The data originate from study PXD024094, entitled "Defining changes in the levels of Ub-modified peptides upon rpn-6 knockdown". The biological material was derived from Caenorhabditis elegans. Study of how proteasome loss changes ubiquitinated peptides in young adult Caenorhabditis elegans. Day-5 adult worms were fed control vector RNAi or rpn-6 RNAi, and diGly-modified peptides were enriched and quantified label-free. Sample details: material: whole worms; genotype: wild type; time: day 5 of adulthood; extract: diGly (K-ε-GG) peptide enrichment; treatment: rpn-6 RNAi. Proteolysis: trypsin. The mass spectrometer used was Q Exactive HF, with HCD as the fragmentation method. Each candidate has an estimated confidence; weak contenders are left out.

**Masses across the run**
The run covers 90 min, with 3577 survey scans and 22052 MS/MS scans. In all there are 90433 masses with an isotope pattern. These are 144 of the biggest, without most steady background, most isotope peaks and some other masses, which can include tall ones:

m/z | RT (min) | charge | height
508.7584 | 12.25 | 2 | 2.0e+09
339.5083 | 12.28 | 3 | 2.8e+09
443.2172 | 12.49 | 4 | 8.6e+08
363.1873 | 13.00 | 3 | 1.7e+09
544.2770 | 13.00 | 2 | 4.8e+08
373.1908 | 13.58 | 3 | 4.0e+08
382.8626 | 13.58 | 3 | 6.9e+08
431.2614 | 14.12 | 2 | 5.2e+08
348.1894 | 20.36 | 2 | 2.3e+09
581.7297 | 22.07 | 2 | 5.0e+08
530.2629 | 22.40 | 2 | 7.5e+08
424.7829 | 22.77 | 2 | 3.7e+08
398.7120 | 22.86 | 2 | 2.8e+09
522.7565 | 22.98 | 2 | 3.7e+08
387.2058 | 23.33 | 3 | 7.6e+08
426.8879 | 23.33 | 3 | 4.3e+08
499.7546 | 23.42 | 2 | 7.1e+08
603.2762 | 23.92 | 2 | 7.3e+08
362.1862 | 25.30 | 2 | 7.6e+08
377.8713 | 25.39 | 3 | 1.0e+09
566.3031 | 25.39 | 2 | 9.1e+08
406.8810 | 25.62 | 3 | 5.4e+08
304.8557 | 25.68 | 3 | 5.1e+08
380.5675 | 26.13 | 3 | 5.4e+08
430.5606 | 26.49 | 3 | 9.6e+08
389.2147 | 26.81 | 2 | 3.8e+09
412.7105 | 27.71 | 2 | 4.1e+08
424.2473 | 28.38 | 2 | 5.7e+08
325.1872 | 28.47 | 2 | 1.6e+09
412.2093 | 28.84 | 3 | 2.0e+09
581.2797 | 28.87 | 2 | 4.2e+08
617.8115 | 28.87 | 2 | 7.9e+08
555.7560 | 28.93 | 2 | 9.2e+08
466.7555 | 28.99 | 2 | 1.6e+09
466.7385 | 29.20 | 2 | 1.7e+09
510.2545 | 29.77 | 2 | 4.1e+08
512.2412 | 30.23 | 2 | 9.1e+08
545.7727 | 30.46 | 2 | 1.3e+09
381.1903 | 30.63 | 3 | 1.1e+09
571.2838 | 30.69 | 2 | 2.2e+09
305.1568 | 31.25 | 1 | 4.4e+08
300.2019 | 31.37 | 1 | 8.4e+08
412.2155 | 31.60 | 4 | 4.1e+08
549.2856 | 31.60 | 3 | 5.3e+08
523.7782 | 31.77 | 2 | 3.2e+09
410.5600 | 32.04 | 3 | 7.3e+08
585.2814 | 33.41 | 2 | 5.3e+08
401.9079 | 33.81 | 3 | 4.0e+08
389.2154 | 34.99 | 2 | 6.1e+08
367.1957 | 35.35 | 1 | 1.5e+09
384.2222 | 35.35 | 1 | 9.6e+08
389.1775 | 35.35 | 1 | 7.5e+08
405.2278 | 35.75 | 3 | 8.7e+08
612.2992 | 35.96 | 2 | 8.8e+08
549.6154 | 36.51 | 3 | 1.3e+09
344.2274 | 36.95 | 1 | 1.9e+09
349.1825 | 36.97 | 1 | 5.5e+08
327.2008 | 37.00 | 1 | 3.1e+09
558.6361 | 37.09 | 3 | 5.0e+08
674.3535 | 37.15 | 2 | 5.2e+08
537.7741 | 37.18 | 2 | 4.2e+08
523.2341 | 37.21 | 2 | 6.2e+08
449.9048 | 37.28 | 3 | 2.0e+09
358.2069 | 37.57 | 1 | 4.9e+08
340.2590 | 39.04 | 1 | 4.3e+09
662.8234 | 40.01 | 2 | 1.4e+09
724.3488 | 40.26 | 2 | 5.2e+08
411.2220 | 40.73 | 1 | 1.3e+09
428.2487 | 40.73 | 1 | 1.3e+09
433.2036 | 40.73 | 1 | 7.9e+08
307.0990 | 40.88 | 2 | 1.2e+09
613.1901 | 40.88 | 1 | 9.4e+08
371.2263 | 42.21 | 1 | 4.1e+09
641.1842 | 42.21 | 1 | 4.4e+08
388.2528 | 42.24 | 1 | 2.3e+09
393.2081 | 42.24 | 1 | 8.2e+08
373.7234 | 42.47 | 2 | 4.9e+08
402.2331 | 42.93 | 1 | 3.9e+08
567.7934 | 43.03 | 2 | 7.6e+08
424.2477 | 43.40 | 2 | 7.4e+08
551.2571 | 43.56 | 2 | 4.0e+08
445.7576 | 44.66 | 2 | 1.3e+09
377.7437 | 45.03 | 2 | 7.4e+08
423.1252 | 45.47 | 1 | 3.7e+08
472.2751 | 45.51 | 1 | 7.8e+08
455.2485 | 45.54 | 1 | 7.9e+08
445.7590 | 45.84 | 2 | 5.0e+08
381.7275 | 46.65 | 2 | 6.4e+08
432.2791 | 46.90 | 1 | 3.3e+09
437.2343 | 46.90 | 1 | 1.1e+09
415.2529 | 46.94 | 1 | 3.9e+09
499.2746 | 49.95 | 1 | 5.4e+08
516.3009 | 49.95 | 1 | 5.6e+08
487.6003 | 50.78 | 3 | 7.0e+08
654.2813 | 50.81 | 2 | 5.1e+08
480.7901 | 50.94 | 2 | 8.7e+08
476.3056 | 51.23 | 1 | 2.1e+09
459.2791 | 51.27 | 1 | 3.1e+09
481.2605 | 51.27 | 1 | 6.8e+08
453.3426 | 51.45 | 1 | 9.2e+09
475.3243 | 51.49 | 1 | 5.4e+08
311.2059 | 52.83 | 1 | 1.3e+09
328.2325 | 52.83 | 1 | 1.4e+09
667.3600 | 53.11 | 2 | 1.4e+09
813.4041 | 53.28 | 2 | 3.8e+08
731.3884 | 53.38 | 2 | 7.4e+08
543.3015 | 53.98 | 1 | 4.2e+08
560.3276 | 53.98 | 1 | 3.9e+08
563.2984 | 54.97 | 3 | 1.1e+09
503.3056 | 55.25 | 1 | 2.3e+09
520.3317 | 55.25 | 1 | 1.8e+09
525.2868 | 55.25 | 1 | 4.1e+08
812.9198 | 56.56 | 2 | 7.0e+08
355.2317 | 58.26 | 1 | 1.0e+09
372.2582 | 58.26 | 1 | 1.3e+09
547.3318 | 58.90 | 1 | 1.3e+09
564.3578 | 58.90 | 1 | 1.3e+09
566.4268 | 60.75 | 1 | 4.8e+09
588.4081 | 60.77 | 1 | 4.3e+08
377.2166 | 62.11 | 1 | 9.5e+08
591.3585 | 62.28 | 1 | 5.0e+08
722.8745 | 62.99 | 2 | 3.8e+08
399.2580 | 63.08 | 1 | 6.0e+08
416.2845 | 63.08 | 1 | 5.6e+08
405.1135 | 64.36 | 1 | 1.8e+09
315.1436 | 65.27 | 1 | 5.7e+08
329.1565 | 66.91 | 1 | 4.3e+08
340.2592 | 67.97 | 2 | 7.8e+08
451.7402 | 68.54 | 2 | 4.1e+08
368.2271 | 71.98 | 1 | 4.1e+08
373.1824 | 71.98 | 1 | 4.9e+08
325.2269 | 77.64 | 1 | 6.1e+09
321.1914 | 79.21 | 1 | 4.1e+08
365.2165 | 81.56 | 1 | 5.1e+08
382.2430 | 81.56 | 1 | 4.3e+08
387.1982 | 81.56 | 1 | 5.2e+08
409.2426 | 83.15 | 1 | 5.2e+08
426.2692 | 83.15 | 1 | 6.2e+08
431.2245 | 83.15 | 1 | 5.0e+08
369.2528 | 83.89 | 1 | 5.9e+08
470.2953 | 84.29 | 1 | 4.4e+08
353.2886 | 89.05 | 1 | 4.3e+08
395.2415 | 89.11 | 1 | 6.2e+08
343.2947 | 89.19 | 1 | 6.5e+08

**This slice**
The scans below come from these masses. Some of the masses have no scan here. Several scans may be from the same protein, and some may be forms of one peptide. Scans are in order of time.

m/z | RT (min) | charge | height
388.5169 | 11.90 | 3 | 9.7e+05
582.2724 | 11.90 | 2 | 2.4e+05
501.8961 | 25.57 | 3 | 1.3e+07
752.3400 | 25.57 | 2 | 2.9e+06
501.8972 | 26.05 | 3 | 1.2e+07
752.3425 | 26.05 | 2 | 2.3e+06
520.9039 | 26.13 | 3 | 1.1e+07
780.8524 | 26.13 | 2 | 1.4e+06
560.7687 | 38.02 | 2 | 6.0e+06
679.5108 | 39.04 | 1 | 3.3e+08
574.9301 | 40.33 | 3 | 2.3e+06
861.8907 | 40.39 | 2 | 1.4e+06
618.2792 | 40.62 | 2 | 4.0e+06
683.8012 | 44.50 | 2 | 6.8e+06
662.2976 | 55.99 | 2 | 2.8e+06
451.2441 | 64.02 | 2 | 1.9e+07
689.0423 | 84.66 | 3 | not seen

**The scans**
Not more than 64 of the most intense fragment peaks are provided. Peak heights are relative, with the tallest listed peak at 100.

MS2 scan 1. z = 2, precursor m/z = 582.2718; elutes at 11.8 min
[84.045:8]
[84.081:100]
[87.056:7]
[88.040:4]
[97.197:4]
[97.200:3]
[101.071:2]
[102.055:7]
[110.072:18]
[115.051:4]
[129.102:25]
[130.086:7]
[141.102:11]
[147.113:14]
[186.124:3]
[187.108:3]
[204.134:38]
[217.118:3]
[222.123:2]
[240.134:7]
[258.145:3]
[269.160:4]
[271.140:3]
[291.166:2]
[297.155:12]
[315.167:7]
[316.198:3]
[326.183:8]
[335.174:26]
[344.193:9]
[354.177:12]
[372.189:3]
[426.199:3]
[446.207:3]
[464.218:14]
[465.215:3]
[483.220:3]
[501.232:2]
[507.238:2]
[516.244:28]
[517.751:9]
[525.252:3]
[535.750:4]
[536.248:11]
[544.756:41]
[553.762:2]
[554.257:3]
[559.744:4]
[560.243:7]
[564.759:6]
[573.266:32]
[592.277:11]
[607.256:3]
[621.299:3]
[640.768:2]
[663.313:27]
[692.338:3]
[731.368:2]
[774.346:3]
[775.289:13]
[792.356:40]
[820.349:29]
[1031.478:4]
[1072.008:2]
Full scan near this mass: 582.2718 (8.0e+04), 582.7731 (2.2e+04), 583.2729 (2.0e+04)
Assignment: EK(gg)EAQEMGK
Confidence: very strong, 99%
Peak annotations:
mz,ion
147.113,y1
204.134,y2
335.174,y3
464.218,y4
592.277,y5
663.313,y6
792.356,y7
517.751,y8²⁺
372.189,b2
501.232,b3
129.102,y1-H2O
130.086,y1-NH3
186.124,y2-H2O
187.108,y2-NH3
446.207,y4-H2O
774.346,y7-H2O
354.177,b2-H2O
483.220,b3-H2O
554.257,b4-H2O
102.055,a1
344.193,a2
573.266,precursor-H2O²⁺
84.045,imm(E-H2O)
84.081,imm(K-NH3)
101.071,imm(Q)

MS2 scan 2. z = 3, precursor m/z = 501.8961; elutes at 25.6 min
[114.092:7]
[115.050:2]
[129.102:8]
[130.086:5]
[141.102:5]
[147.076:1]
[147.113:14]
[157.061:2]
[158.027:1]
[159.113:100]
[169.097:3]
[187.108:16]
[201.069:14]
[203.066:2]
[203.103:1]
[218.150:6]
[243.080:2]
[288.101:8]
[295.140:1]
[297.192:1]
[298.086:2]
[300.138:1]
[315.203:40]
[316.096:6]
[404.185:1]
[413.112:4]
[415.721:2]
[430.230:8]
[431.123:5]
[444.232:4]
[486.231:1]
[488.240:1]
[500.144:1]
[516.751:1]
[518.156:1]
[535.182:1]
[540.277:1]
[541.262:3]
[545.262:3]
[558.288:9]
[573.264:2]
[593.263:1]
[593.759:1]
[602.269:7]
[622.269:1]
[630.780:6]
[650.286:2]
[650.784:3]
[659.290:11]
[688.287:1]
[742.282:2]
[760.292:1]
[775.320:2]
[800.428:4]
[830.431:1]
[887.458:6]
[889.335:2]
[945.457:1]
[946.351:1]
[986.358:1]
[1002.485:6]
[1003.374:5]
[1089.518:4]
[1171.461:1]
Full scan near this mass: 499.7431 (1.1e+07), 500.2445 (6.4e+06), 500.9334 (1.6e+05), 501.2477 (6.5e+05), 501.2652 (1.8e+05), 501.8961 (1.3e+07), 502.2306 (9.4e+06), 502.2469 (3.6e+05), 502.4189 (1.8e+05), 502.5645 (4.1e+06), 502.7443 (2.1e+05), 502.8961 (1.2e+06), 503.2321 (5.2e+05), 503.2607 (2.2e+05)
Assignment: SVC(nem)SDSK(gg)QDPAK
Confidence: very strong, 99%
Peak annotations:
mz,ion
147.113,y1
218.150,y2
315.203,y3
430.230,y4
558.288,y5
800.428,y6
887.458,y7
444.232,y7²⁺
1002.485,y8
1089.518,y9
545.262,y9²⁺
659.290,y10²⁺
187.108,b2
129.102,y1-H2O
130.086,y1-NH3
297.192,y3-H2O
540.277,y5-H2O
541.262,y5-NH3
650.286,y10-H2O²⁺
650.784,y10-NH3²⁺
169.097,b2-H2O
1171.461,b9-H2O
159.113,a2
203.066,int. SD
288.101,int. C(nem)S-CO
298.086,int. C(nem)S-H2O
316.096,int. C(nem)S
413.112,int. C(nem)SD-H2O
431.123,int. C(nem)SD
486.231,int. K(gg)QD
518.156,int. C(nem)SDS
573.264,int. DSK(gg)Q

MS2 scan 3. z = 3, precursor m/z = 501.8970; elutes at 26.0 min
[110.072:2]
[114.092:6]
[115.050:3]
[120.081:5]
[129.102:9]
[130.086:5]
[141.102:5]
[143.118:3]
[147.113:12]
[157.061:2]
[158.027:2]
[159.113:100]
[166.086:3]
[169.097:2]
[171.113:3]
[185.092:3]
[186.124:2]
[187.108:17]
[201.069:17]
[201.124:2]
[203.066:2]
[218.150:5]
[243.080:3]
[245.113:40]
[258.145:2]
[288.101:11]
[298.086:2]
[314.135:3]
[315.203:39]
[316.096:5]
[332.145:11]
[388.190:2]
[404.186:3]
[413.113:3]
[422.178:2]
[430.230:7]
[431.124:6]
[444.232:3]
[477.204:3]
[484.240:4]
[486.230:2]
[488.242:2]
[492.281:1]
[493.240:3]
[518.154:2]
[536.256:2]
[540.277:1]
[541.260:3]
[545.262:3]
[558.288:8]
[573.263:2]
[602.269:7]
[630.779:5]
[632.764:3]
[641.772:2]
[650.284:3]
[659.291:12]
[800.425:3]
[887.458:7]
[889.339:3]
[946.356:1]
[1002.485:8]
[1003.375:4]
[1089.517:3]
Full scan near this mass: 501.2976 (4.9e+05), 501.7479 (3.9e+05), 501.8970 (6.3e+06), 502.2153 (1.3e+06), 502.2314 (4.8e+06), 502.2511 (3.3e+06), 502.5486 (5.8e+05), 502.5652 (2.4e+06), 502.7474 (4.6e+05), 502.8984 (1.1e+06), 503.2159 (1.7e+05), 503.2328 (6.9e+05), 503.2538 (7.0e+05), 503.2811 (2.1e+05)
The same precursor as scan 2 and at about the same time. Shared peaks include that scan's y5, y6, y7, y7²⁺, y8, y9, y9²⁺ and y10²⁺.
Assignment: SVC(nem)SDSK(gg)QDPAK
Confidence: very strong, 99%
Peak annotations:
mz,ion
147.113,y1
218.150,y2
315.203,y3
430.230,y4
558.288,y5
800.425,y6
887.458,y7
444.232,y7²⁺
1002.485,y8
1089.517,y9
545.262,y9²⁺
659.291,y10²⁺
187.108,b2
129.102,y1-H2O
130.086,y1-NH3
201.124,y2-NH3
540.277,y5-H2O
541.260,y5-NH3
536.256,y9-H2O²⁺
650.284,y10-H2O²⁺
169.097,b2-H2O
159.113,a2
203.066,int. SD
288.101,int. C(nem)S-CO
298.086,int. C(nem)S-H2O
316.096,int. C(nem)S
413.113,int. C(nem)SD-H2O
431.124,int. C(nem)SD
486.230,int. K(gg)QD
518.154,int. C(nem)SDS
573.263,int. DSK(gg)Q

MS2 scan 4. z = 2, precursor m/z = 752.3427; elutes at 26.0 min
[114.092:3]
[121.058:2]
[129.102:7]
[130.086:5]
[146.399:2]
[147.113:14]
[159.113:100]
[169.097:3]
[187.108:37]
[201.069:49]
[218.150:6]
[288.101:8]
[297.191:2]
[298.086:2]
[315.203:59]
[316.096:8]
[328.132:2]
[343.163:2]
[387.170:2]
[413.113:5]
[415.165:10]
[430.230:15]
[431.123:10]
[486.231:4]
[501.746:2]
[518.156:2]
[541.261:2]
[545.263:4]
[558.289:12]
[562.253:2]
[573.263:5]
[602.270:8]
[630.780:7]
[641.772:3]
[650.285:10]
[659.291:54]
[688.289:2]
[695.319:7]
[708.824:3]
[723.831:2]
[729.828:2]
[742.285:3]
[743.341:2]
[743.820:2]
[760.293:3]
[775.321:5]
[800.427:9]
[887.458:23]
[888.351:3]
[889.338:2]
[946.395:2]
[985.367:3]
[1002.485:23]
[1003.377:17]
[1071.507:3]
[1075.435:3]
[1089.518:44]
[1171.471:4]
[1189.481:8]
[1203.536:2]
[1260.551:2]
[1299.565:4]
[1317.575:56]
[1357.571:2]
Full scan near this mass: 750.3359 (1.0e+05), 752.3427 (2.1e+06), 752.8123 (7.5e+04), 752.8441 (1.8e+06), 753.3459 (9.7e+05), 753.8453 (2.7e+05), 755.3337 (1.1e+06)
Same neutral mass as scan 3, in a different charge state and at about the same time. The peaks in common include scan 3's y4, y5, y6, y7, y8, y9, y9²⁺ and y10²⁺.
Assignment: SVC(nem)SDSK(gg)QDPAK
Confidence: very strong, 99%
Peak annotations:
mz,ion
147.113,y1
218.150,y2
315.203,y3
430.230,y4
558.289,y5
800.427,y6
887.458,y7
1002.485,y8
501.746,y8²⁺
1089.518,y9
545.263,y9²⁺
1317.575,y10
659.291,y10²⁺
708.824,y11²⁺
187.108,b2
415.165,b3
946.395,b7
1189.481,b9
1357.571,b11
129.102,y1-H2O
130.086,y1-NH3
297.191,y3-H2O
541.261,y5-NH3
1071.507,y9-H2O
1299.565,y10-H2O
650.285,y10-H2O²⁺
169.097,b2-H2O
1171.471,b9-H2O
159.113,a2
387.170,a3
743.341,precursor-H2O²⁺
743.820,precursor-NH3²⁺
288.101,int. C(nem)S-CO
298.086,int. C(nem)S-H2O
316.096,int. C(nem)S
328.132,int. VC(nem)
413.113,int. C(nem)SD-H2O
431.123,int. C(nem)SD
486.231,int. K(gg)QD
518.156,int. C(nem)SDS
573.263,int. DSK(gg)Q

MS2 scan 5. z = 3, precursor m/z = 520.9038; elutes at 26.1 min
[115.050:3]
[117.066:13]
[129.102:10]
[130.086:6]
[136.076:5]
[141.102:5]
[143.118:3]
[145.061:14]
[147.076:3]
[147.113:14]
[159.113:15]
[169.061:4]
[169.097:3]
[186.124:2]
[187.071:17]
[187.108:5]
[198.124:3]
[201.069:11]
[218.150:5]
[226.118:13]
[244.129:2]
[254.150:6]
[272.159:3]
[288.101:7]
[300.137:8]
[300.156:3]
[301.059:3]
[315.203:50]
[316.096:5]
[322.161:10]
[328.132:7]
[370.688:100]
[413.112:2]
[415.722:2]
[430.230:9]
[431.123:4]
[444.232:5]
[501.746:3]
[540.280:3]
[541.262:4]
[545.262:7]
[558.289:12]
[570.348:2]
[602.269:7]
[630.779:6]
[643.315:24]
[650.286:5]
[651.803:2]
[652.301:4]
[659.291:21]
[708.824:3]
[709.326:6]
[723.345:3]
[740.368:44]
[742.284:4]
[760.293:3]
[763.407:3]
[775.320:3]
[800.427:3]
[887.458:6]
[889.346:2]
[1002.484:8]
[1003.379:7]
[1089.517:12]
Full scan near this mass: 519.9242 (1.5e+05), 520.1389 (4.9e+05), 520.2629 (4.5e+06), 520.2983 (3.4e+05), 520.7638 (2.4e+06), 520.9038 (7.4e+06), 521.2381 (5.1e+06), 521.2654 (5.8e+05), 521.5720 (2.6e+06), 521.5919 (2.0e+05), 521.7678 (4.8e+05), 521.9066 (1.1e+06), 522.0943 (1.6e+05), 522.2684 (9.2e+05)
Relative to scan 4, this peptide measures about 57.02 Da heavier. Recurring here: that scan's y6, y7, y8, y8²⁺, y9, y9²⁺, y10²⁺ and y11²⁺. Moved by the same mass: that scan's b2 to 244.129 (b3 here).
Assignment: GSVC(nem)SDSK(gg)QDPAK
Confidence: very strong, 99%
Peak annotations:
mz,ion
147.113,y1
218.150,y2
315.203,y3
430.230,y4
558.289,y5
800.427,y6
887.458,y7
444.232,y7²⁺
1002.484,y8
501.746,y8²⁺
1089.517,y9
545.262,y9²⁺
659.291,y10²⁺
708.824,y11²⁺
145.061,b2
244.129,b3
129.102,y1-H2O
130.086,y1-NH3
540.280,y5-H2O
541.262,y5-NH3
650.286,y10-H2O²⁺
226.118,b3-H2O
117.066,a2
413.112,int. C(nem)SD-H2O
431.123,int. C(nem)SD

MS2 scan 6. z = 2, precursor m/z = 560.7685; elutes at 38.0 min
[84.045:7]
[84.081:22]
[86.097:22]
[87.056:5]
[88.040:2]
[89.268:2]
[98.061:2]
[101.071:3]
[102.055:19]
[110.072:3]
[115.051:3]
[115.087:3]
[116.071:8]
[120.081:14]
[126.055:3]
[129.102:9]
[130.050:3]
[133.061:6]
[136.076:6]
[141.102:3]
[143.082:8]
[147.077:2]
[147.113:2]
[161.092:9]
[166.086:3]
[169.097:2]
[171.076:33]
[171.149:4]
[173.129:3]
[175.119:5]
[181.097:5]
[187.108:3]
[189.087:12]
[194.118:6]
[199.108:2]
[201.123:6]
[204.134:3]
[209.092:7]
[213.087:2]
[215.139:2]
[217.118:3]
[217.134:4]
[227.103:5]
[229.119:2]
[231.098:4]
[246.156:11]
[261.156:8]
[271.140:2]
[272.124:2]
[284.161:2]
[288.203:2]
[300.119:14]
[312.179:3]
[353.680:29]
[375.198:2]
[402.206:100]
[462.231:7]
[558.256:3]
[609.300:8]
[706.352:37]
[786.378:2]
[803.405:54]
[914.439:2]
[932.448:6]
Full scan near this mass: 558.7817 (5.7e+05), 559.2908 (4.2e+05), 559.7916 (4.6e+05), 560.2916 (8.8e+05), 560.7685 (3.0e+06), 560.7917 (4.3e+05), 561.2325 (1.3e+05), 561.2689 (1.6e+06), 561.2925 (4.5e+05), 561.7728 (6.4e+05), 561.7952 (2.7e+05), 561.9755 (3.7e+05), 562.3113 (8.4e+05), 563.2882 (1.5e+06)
Assignment: STEPPFSEAR
Confidence: very strong, 99%
Peak annotations:
mz,ion
175.119,y1
246.156,y2
375.198,y3
462.231,y4
609.300,y5
706.352,y6
353.680,y6²⁺
803.405,y7
402.206,y7²⁺
932.448,y8
189.087,b2
786.378,y7-NH3
914.439,y8-H2O
171.076,b2-H2O
300.119,b3-H2O
161.092,a2
199.108,int. EP-CO
209.092,int. EP-H2O
213.087,int. TE-H2O
227.103,int. EP
231.098,int. TE
558.256,int. PPFSE
84.045,imm(E-H2O)
102.055,imm(E)
120.081,imm(F)

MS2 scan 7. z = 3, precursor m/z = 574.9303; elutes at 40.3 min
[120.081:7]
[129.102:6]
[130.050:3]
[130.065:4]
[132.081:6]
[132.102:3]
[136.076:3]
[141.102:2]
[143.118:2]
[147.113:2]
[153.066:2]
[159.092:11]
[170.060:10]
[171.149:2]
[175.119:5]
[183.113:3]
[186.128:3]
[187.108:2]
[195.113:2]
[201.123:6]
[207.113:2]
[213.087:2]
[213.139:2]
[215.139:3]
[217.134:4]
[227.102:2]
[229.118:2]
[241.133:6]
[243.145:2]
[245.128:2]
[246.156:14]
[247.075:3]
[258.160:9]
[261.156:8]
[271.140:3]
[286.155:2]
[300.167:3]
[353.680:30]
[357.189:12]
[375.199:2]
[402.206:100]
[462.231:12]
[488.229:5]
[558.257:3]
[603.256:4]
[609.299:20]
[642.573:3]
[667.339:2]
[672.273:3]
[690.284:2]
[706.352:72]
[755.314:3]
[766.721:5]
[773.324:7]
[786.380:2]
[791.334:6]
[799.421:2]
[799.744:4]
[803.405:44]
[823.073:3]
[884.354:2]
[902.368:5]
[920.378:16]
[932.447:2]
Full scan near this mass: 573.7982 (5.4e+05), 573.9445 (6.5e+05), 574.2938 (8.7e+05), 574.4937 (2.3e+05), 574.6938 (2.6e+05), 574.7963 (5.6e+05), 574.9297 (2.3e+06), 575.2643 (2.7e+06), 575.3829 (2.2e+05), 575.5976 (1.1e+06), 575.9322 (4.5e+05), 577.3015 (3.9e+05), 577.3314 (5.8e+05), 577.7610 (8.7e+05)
Against scan 6, this peptide measures about 602.25 Da heavier. The peaks in common include that scan's y3, y4, y5, y6, y6²⁺, y7, y7²⁺ and y8. Shifted by that mass: that scan's b2 to 791.334 (b6 here).
Assignment: NK(gg)MDSTEPPFSEAR
Confidence: very strong, 99%
Peak annotations:
mz,ion
175.119,y1
246.156,y2
375.199,y3
462.231,y4
609.299,y5
706.352,y6
353.680,y6²⁺
803.405,y7
402.206,y7²⁺
932.447,y8
357.189,b2
488.229,b3
603.256,b4
690.284,b5
791.334,b6
920.378,b7
786.380,y7-NH3
672.273,b5-H2O
773.324,b6-H2O
902.368,b7-H2O
195.113,int. PP
217.134,int. PF-CO
227.102,int. EP
245.128,int. PF
247.075,int. MD
558.257,int. PPFSE
120.081,imm(F)

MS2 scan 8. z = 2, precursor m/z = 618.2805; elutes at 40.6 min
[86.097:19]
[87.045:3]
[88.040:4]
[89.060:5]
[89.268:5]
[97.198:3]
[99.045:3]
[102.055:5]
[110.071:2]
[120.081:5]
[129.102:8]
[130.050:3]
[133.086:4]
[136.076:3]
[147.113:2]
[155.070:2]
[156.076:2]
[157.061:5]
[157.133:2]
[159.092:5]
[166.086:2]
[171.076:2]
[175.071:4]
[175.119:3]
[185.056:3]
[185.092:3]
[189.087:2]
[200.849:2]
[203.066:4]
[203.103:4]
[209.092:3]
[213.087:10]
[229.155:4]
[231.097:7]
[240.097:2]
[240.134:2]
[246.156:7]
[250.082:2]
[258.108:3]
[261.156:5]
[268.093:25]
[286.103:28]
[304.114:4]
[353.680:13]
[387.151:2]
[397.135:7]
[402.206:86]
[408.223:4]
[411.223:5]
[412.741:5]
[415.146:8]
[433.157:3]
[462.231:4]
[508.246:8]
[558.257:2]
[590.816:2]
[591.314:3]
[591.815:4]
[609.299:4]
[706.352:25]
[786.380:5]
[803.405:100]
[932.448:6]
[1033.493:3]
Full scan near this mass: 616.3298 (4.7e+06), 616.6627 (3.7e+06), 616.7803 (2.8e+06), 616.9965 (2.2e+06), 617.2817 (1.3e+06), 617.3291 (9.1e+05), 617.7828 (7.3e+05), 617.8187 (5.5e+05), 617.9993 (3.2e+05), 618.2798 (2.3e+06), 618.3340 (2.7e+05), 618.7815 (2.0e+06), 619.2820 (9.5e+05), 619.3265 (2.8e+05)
Relative to scan 6, the neutral mass is about 115.02 Da heavier. Shared peaks include scan 6's y2, y4, y5, y6, y6²⁺, y7, y7²⁺ and y8. Moved by the same mass: scan 6's b2 to 304.114 (b3 here).
Assignment: DSTEPPFSEAR
Confidence: very strong, 99%
Peak annotations:
mz,ion
175.119,y1
246.156,y2
462.231,y4
609.299,y5
706.352,y6
353.680,y6²⁺
803.405,y7
402.206,y7²⁺
932.448,y8
1033.493,y9
203.066,b2
304.114,b3
433.157,b4
786.380,y7-NH3
508.246,y9-H2O²⁺
185.056,b2-H2O
286.103,b3-H2O
415.146,b4-H2O
88.040,a1
175.071,a2
171.076,int. ST-H2O
189.087,int. ST
203.103,int. TE-CO
213.087,int. TE-H2O
231.097,int. TE
558.257,int. PPFSE
102.055,imm(E)
120.081,imm(F)

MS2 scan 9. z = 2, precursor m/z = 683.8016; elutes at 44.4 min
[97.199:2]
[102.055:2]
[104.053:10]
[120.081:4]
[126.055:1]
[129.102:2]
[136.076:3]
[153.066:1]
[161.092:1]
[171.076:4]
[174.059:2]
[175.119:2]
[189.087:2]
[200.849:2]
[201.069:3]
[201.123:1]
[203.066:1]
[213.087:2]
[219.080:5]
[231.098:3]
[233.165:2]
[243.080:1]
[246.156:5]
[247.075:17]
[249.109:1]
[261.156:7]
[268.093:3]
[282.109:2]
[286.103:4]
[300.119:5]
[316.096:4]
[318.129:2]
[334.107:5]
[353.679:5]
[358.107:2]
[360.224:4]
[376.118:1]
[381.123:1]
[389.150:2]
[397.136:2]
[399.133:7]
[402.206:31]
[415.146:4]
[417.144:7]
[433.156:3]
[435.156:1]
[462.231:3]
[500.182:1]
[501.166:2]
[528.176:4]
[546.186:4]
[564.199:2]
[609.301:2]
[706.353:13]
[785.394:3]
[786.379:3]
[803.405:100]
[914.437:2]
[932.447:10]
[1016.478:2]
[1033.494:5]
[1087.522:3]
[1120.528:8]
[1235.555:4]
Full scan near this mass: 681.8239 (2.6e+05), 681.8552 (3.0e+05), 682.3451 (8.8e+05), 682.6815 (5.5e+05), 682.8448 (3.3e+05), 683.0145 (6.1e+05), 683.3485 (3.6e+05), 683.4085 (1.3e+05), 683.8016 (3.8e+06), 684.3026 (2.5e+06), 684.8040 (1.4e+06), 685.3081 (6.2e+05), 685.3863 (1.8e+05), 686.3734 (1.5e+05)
Compared with scan 8, this peptide measures about 131.04 Da heavier. Shared peaks include that scan's y4, y5, y6, y6²⁺, y7, y7²⁺, y8 and y9. Moved by the same mass: that scan's b2 to 334.107 (b3 here), b3 to 435.156 (b4 here), b4 to 564.199 (b5 here).
Assignment: MDSTEPPFSEAR
Confidence: very strong, 99%
Peak annotations:
mz,ion
175.119,y1
246.156,y2
462.231,y4
609.301,y5
706.353,y6
353.679,y6²⁺
803.405,y7
402.206,y7²⁺
932.447,y8
1033.494,y9
1120.528,y10
1235.555,y11
247.075,b2
334.107,b3
435.156,b4
564.199,b5
785.394,y7-H2O
786.379,y7-NH3
914.437,y8-H2O
1016.478,y9-NH3
316.096,b3-H2O
417.144,b4-H2O
546.186,b5-H2O
219.080,a2
161.092,int. ST-CO
171.076,int. ST-H2O
189.087,int. ST
203.066,int. DS
213.087,int. TE-H2O
231.098,int. TE
300.119,int. STE-H2O
318.129,int. STE
433.156,int. DSTE
102.055,imm(E)
104.053,imm(M)
120.081,imm(F)

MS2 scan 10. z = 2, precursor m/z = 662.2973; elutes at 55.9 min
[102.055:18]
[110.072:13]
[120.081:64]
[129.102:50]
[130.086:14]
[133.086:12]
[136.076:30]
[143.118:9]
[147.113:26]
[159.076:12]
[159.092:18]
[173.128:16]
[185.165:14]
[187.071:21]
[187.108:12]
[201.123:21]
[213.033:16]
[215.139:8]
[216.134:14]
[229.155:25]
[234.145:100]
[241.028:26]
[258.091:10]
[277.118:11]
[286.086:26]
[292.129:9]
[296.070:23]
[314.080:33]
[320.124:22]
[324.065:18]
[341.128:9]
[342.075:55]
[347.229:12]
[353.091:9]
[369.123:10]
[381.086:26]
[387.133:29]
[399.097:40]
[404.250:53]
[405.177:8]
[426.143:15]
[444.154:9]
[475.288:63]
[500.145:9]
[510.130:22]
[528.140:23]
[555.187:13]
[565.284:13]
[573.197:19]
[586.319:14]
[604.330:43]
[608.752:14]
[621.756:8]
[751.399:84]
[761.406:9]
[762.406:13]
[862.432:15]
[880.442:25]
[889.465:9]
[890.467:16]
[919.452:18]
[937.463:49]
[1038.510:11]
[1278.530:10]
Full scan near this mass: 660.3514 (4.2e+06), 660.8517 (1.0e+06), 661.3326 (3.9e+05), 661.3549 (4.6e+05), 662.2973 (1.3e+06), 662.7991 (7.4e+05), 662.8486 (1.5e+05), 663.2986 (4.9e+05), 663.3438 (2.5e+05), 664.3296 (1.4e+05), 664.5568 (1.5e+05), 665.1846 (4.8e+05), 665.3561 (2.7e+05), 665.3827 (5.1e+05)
Assignment: C(nem)GTGEFEAGISK
Confidence: very strong, 99%
Peak annotations:
mz,ion
147.113,y1
234.145,y2
347.229,y3
404.250,y4
475.288,y5
604.330,y6
751.399,y7
880.442,y8
937.463,y9
1038.510,y10
286.086,b2
387.133,b3
444.154,b4
573.197,b5
129.102,y1-H2O
130.086,y1-NH3
216.134,y2-H2O
586.319,y6-H2O
862.432,y8-H2O
919.452,y9-H2O
369.123,b3-H2O
426.143,b4-H2O
555.187,b5-H2O
258.091,a2
159.076,int. GT
173.128,int. IS-CO
187.071,int. GE
201.123,int. IS
277.118,int. EF
405.177,int. FEAG
102.055,imm(E)
120.081,imm(F)

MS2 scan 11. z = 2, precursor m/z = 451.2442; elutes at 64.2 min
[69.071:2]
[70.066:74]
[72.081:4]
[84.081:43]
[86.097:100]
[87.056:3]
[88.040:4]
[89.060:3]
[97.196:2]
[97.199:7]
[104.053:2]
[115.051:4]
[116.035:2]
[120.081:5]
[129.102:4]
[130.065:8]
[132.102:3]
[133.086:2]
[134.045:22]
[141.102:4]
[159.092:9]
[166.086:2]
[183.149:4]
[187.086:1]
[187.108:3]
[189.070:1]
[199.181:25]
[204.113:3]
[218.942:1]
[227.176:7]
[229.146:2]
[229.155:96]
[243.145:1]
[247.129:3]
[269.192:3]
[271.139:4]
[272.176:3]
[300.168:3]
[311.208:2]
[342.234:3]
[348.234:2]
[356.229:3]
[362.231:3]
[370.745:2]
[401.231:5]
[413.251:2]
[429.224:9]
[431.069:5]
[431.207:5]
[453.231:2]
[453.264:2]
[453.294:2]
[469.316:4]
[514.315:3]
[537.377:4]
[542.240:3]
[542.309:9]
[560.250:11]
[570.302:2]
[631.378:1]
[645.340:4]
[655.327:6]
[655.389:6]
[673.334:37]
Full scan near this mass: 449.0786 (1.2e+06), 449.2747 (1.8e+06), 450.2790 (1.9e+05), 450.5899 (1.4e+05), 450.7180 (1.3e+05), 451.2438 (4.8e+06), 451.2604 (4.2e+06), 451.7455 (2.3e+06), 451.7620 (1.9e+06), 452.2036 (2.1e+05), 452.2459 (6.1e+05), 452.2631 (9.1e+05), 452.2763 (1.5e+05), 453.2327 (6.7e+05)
Assignment: K(gg)GMELPI
Confidence: strong, 95%
Peak annotations:
mz,ion
132.102,y1
229.155,y2
300.168,b2
431.207,b3
560.250,b4
673.334,b5
542.240,b4-H2O
655.327,b5-H2O
645.340,a5
189.070,int. GM
70.066,imm(P)
86.097,imm(L/I)
104.053,imm(M)

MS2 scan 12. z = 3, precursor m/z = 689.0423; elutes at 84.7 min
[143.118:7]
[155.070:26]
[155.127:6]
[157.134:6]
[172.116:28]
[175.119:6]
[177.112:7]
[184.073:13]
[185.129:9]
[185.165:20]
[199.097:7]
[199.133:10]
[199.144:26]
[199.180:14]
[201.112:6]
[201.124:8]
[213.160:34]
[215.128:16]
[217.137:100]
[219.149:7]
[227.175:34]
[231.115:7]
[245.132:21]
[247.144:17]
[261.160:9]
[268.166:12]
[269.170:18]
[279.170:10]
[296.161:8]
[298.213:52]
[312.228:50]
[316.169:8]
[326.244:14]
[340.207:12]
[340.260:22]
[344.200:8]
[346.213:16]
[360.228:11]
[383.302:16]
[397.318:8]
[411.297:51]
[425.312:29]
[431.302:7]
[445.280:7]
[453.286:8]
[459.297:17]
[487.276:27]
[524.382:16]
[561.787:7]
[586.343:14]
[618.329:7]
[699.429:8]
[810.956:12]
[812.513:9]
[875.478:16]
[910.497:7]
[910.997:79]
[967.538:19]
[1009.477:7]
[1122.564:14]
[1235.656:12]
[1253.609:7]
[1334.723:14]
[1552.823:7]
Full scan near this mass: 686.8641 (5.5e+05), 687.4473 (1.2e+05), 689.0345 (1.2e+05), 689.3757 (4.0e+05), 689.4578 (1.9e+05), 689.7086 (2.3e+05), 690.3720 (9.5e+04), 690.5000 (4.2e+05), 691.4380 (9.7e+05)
Assignment: MLAEDELR(+10)DAVLLVFANK(+8)
Confidence: very strong, 99%
Peak annotations:
mz,ion
155.127,y1
269.170,y2
340.207,y3
487.276,y4
586.343,y5
699.429,y6
812.513,y7
810.956,y14²⁺
875.478,y15²⁺
910.997,y16²⁺
967.538,y17²⁺
245.132,b2
316.169,b3
1253.609,b11
217.137,a2
326.244,int. VLL
360.228,int. LVF
425.312,int. VLLV

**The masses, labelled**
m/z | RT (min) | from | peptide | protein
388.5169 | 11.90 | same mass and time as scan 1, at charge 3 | EK(gg)EAQEMGK | eef-1A.1
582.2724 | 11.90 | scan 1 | EK(gg)EAQEMGK | eef-1A.1
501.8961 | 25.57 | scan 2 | SVC(nem)SDSK(gg)QDPAK | eef-1A.1
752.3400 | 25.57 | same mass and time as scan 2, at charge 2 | SVC(nem)SDSK(gg)QDPAK | eef-1A.1
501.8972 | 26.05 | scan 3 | SVC(nem)SDSK(gg)QDPAK | eef-1A.1
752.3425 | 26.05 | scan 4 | SVC(nem)SDSK(gg)QDPAK | eef-1A.1
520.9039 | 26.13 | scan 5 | GSVC(nem)SDSK(gg)QDPAK | eef-1A.1
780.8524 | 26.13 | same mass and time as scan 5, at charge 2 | GSVC(nem)SDSK(gg)QDPAK | eef-1A.1
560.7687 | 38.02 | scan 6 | STEPPFSEAR | eef-1A.1
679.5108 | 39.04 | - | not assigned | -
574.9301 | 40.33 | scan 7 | NK(gg)MDSTEPPFSEAR | eef-1A.1
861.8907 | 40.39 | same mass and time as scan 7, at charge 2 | NK(gg)MDSTEPPFSEAR | eef-1A.1
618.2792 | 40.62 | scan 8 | DSTEPPFSEAR | eef-1A.1
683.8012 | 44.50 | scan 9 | MDSTEPPFSEAR | eef-1A.1
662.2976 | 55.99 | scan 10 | C(nem)GTGEFEAGISK | eef-1A.1
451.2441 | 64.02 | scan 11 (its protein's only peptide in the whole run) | K(gg)GMELPI | erd-2.2 (rests on one peptide)
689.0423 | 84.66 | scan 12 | MLAEDELR(+10)DAVLLVFANK(+8) | arf-1

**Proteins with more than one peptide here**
- Scans 1, 2, 3, 4, 5, 6, 7, 8, 9 and 10: 8 peptides of Elongation factor 1-alpha (eef-1A.1, P53013). These scans cover residues 43-51, 118-129, 153-166 and 323-335 of its 463 residues.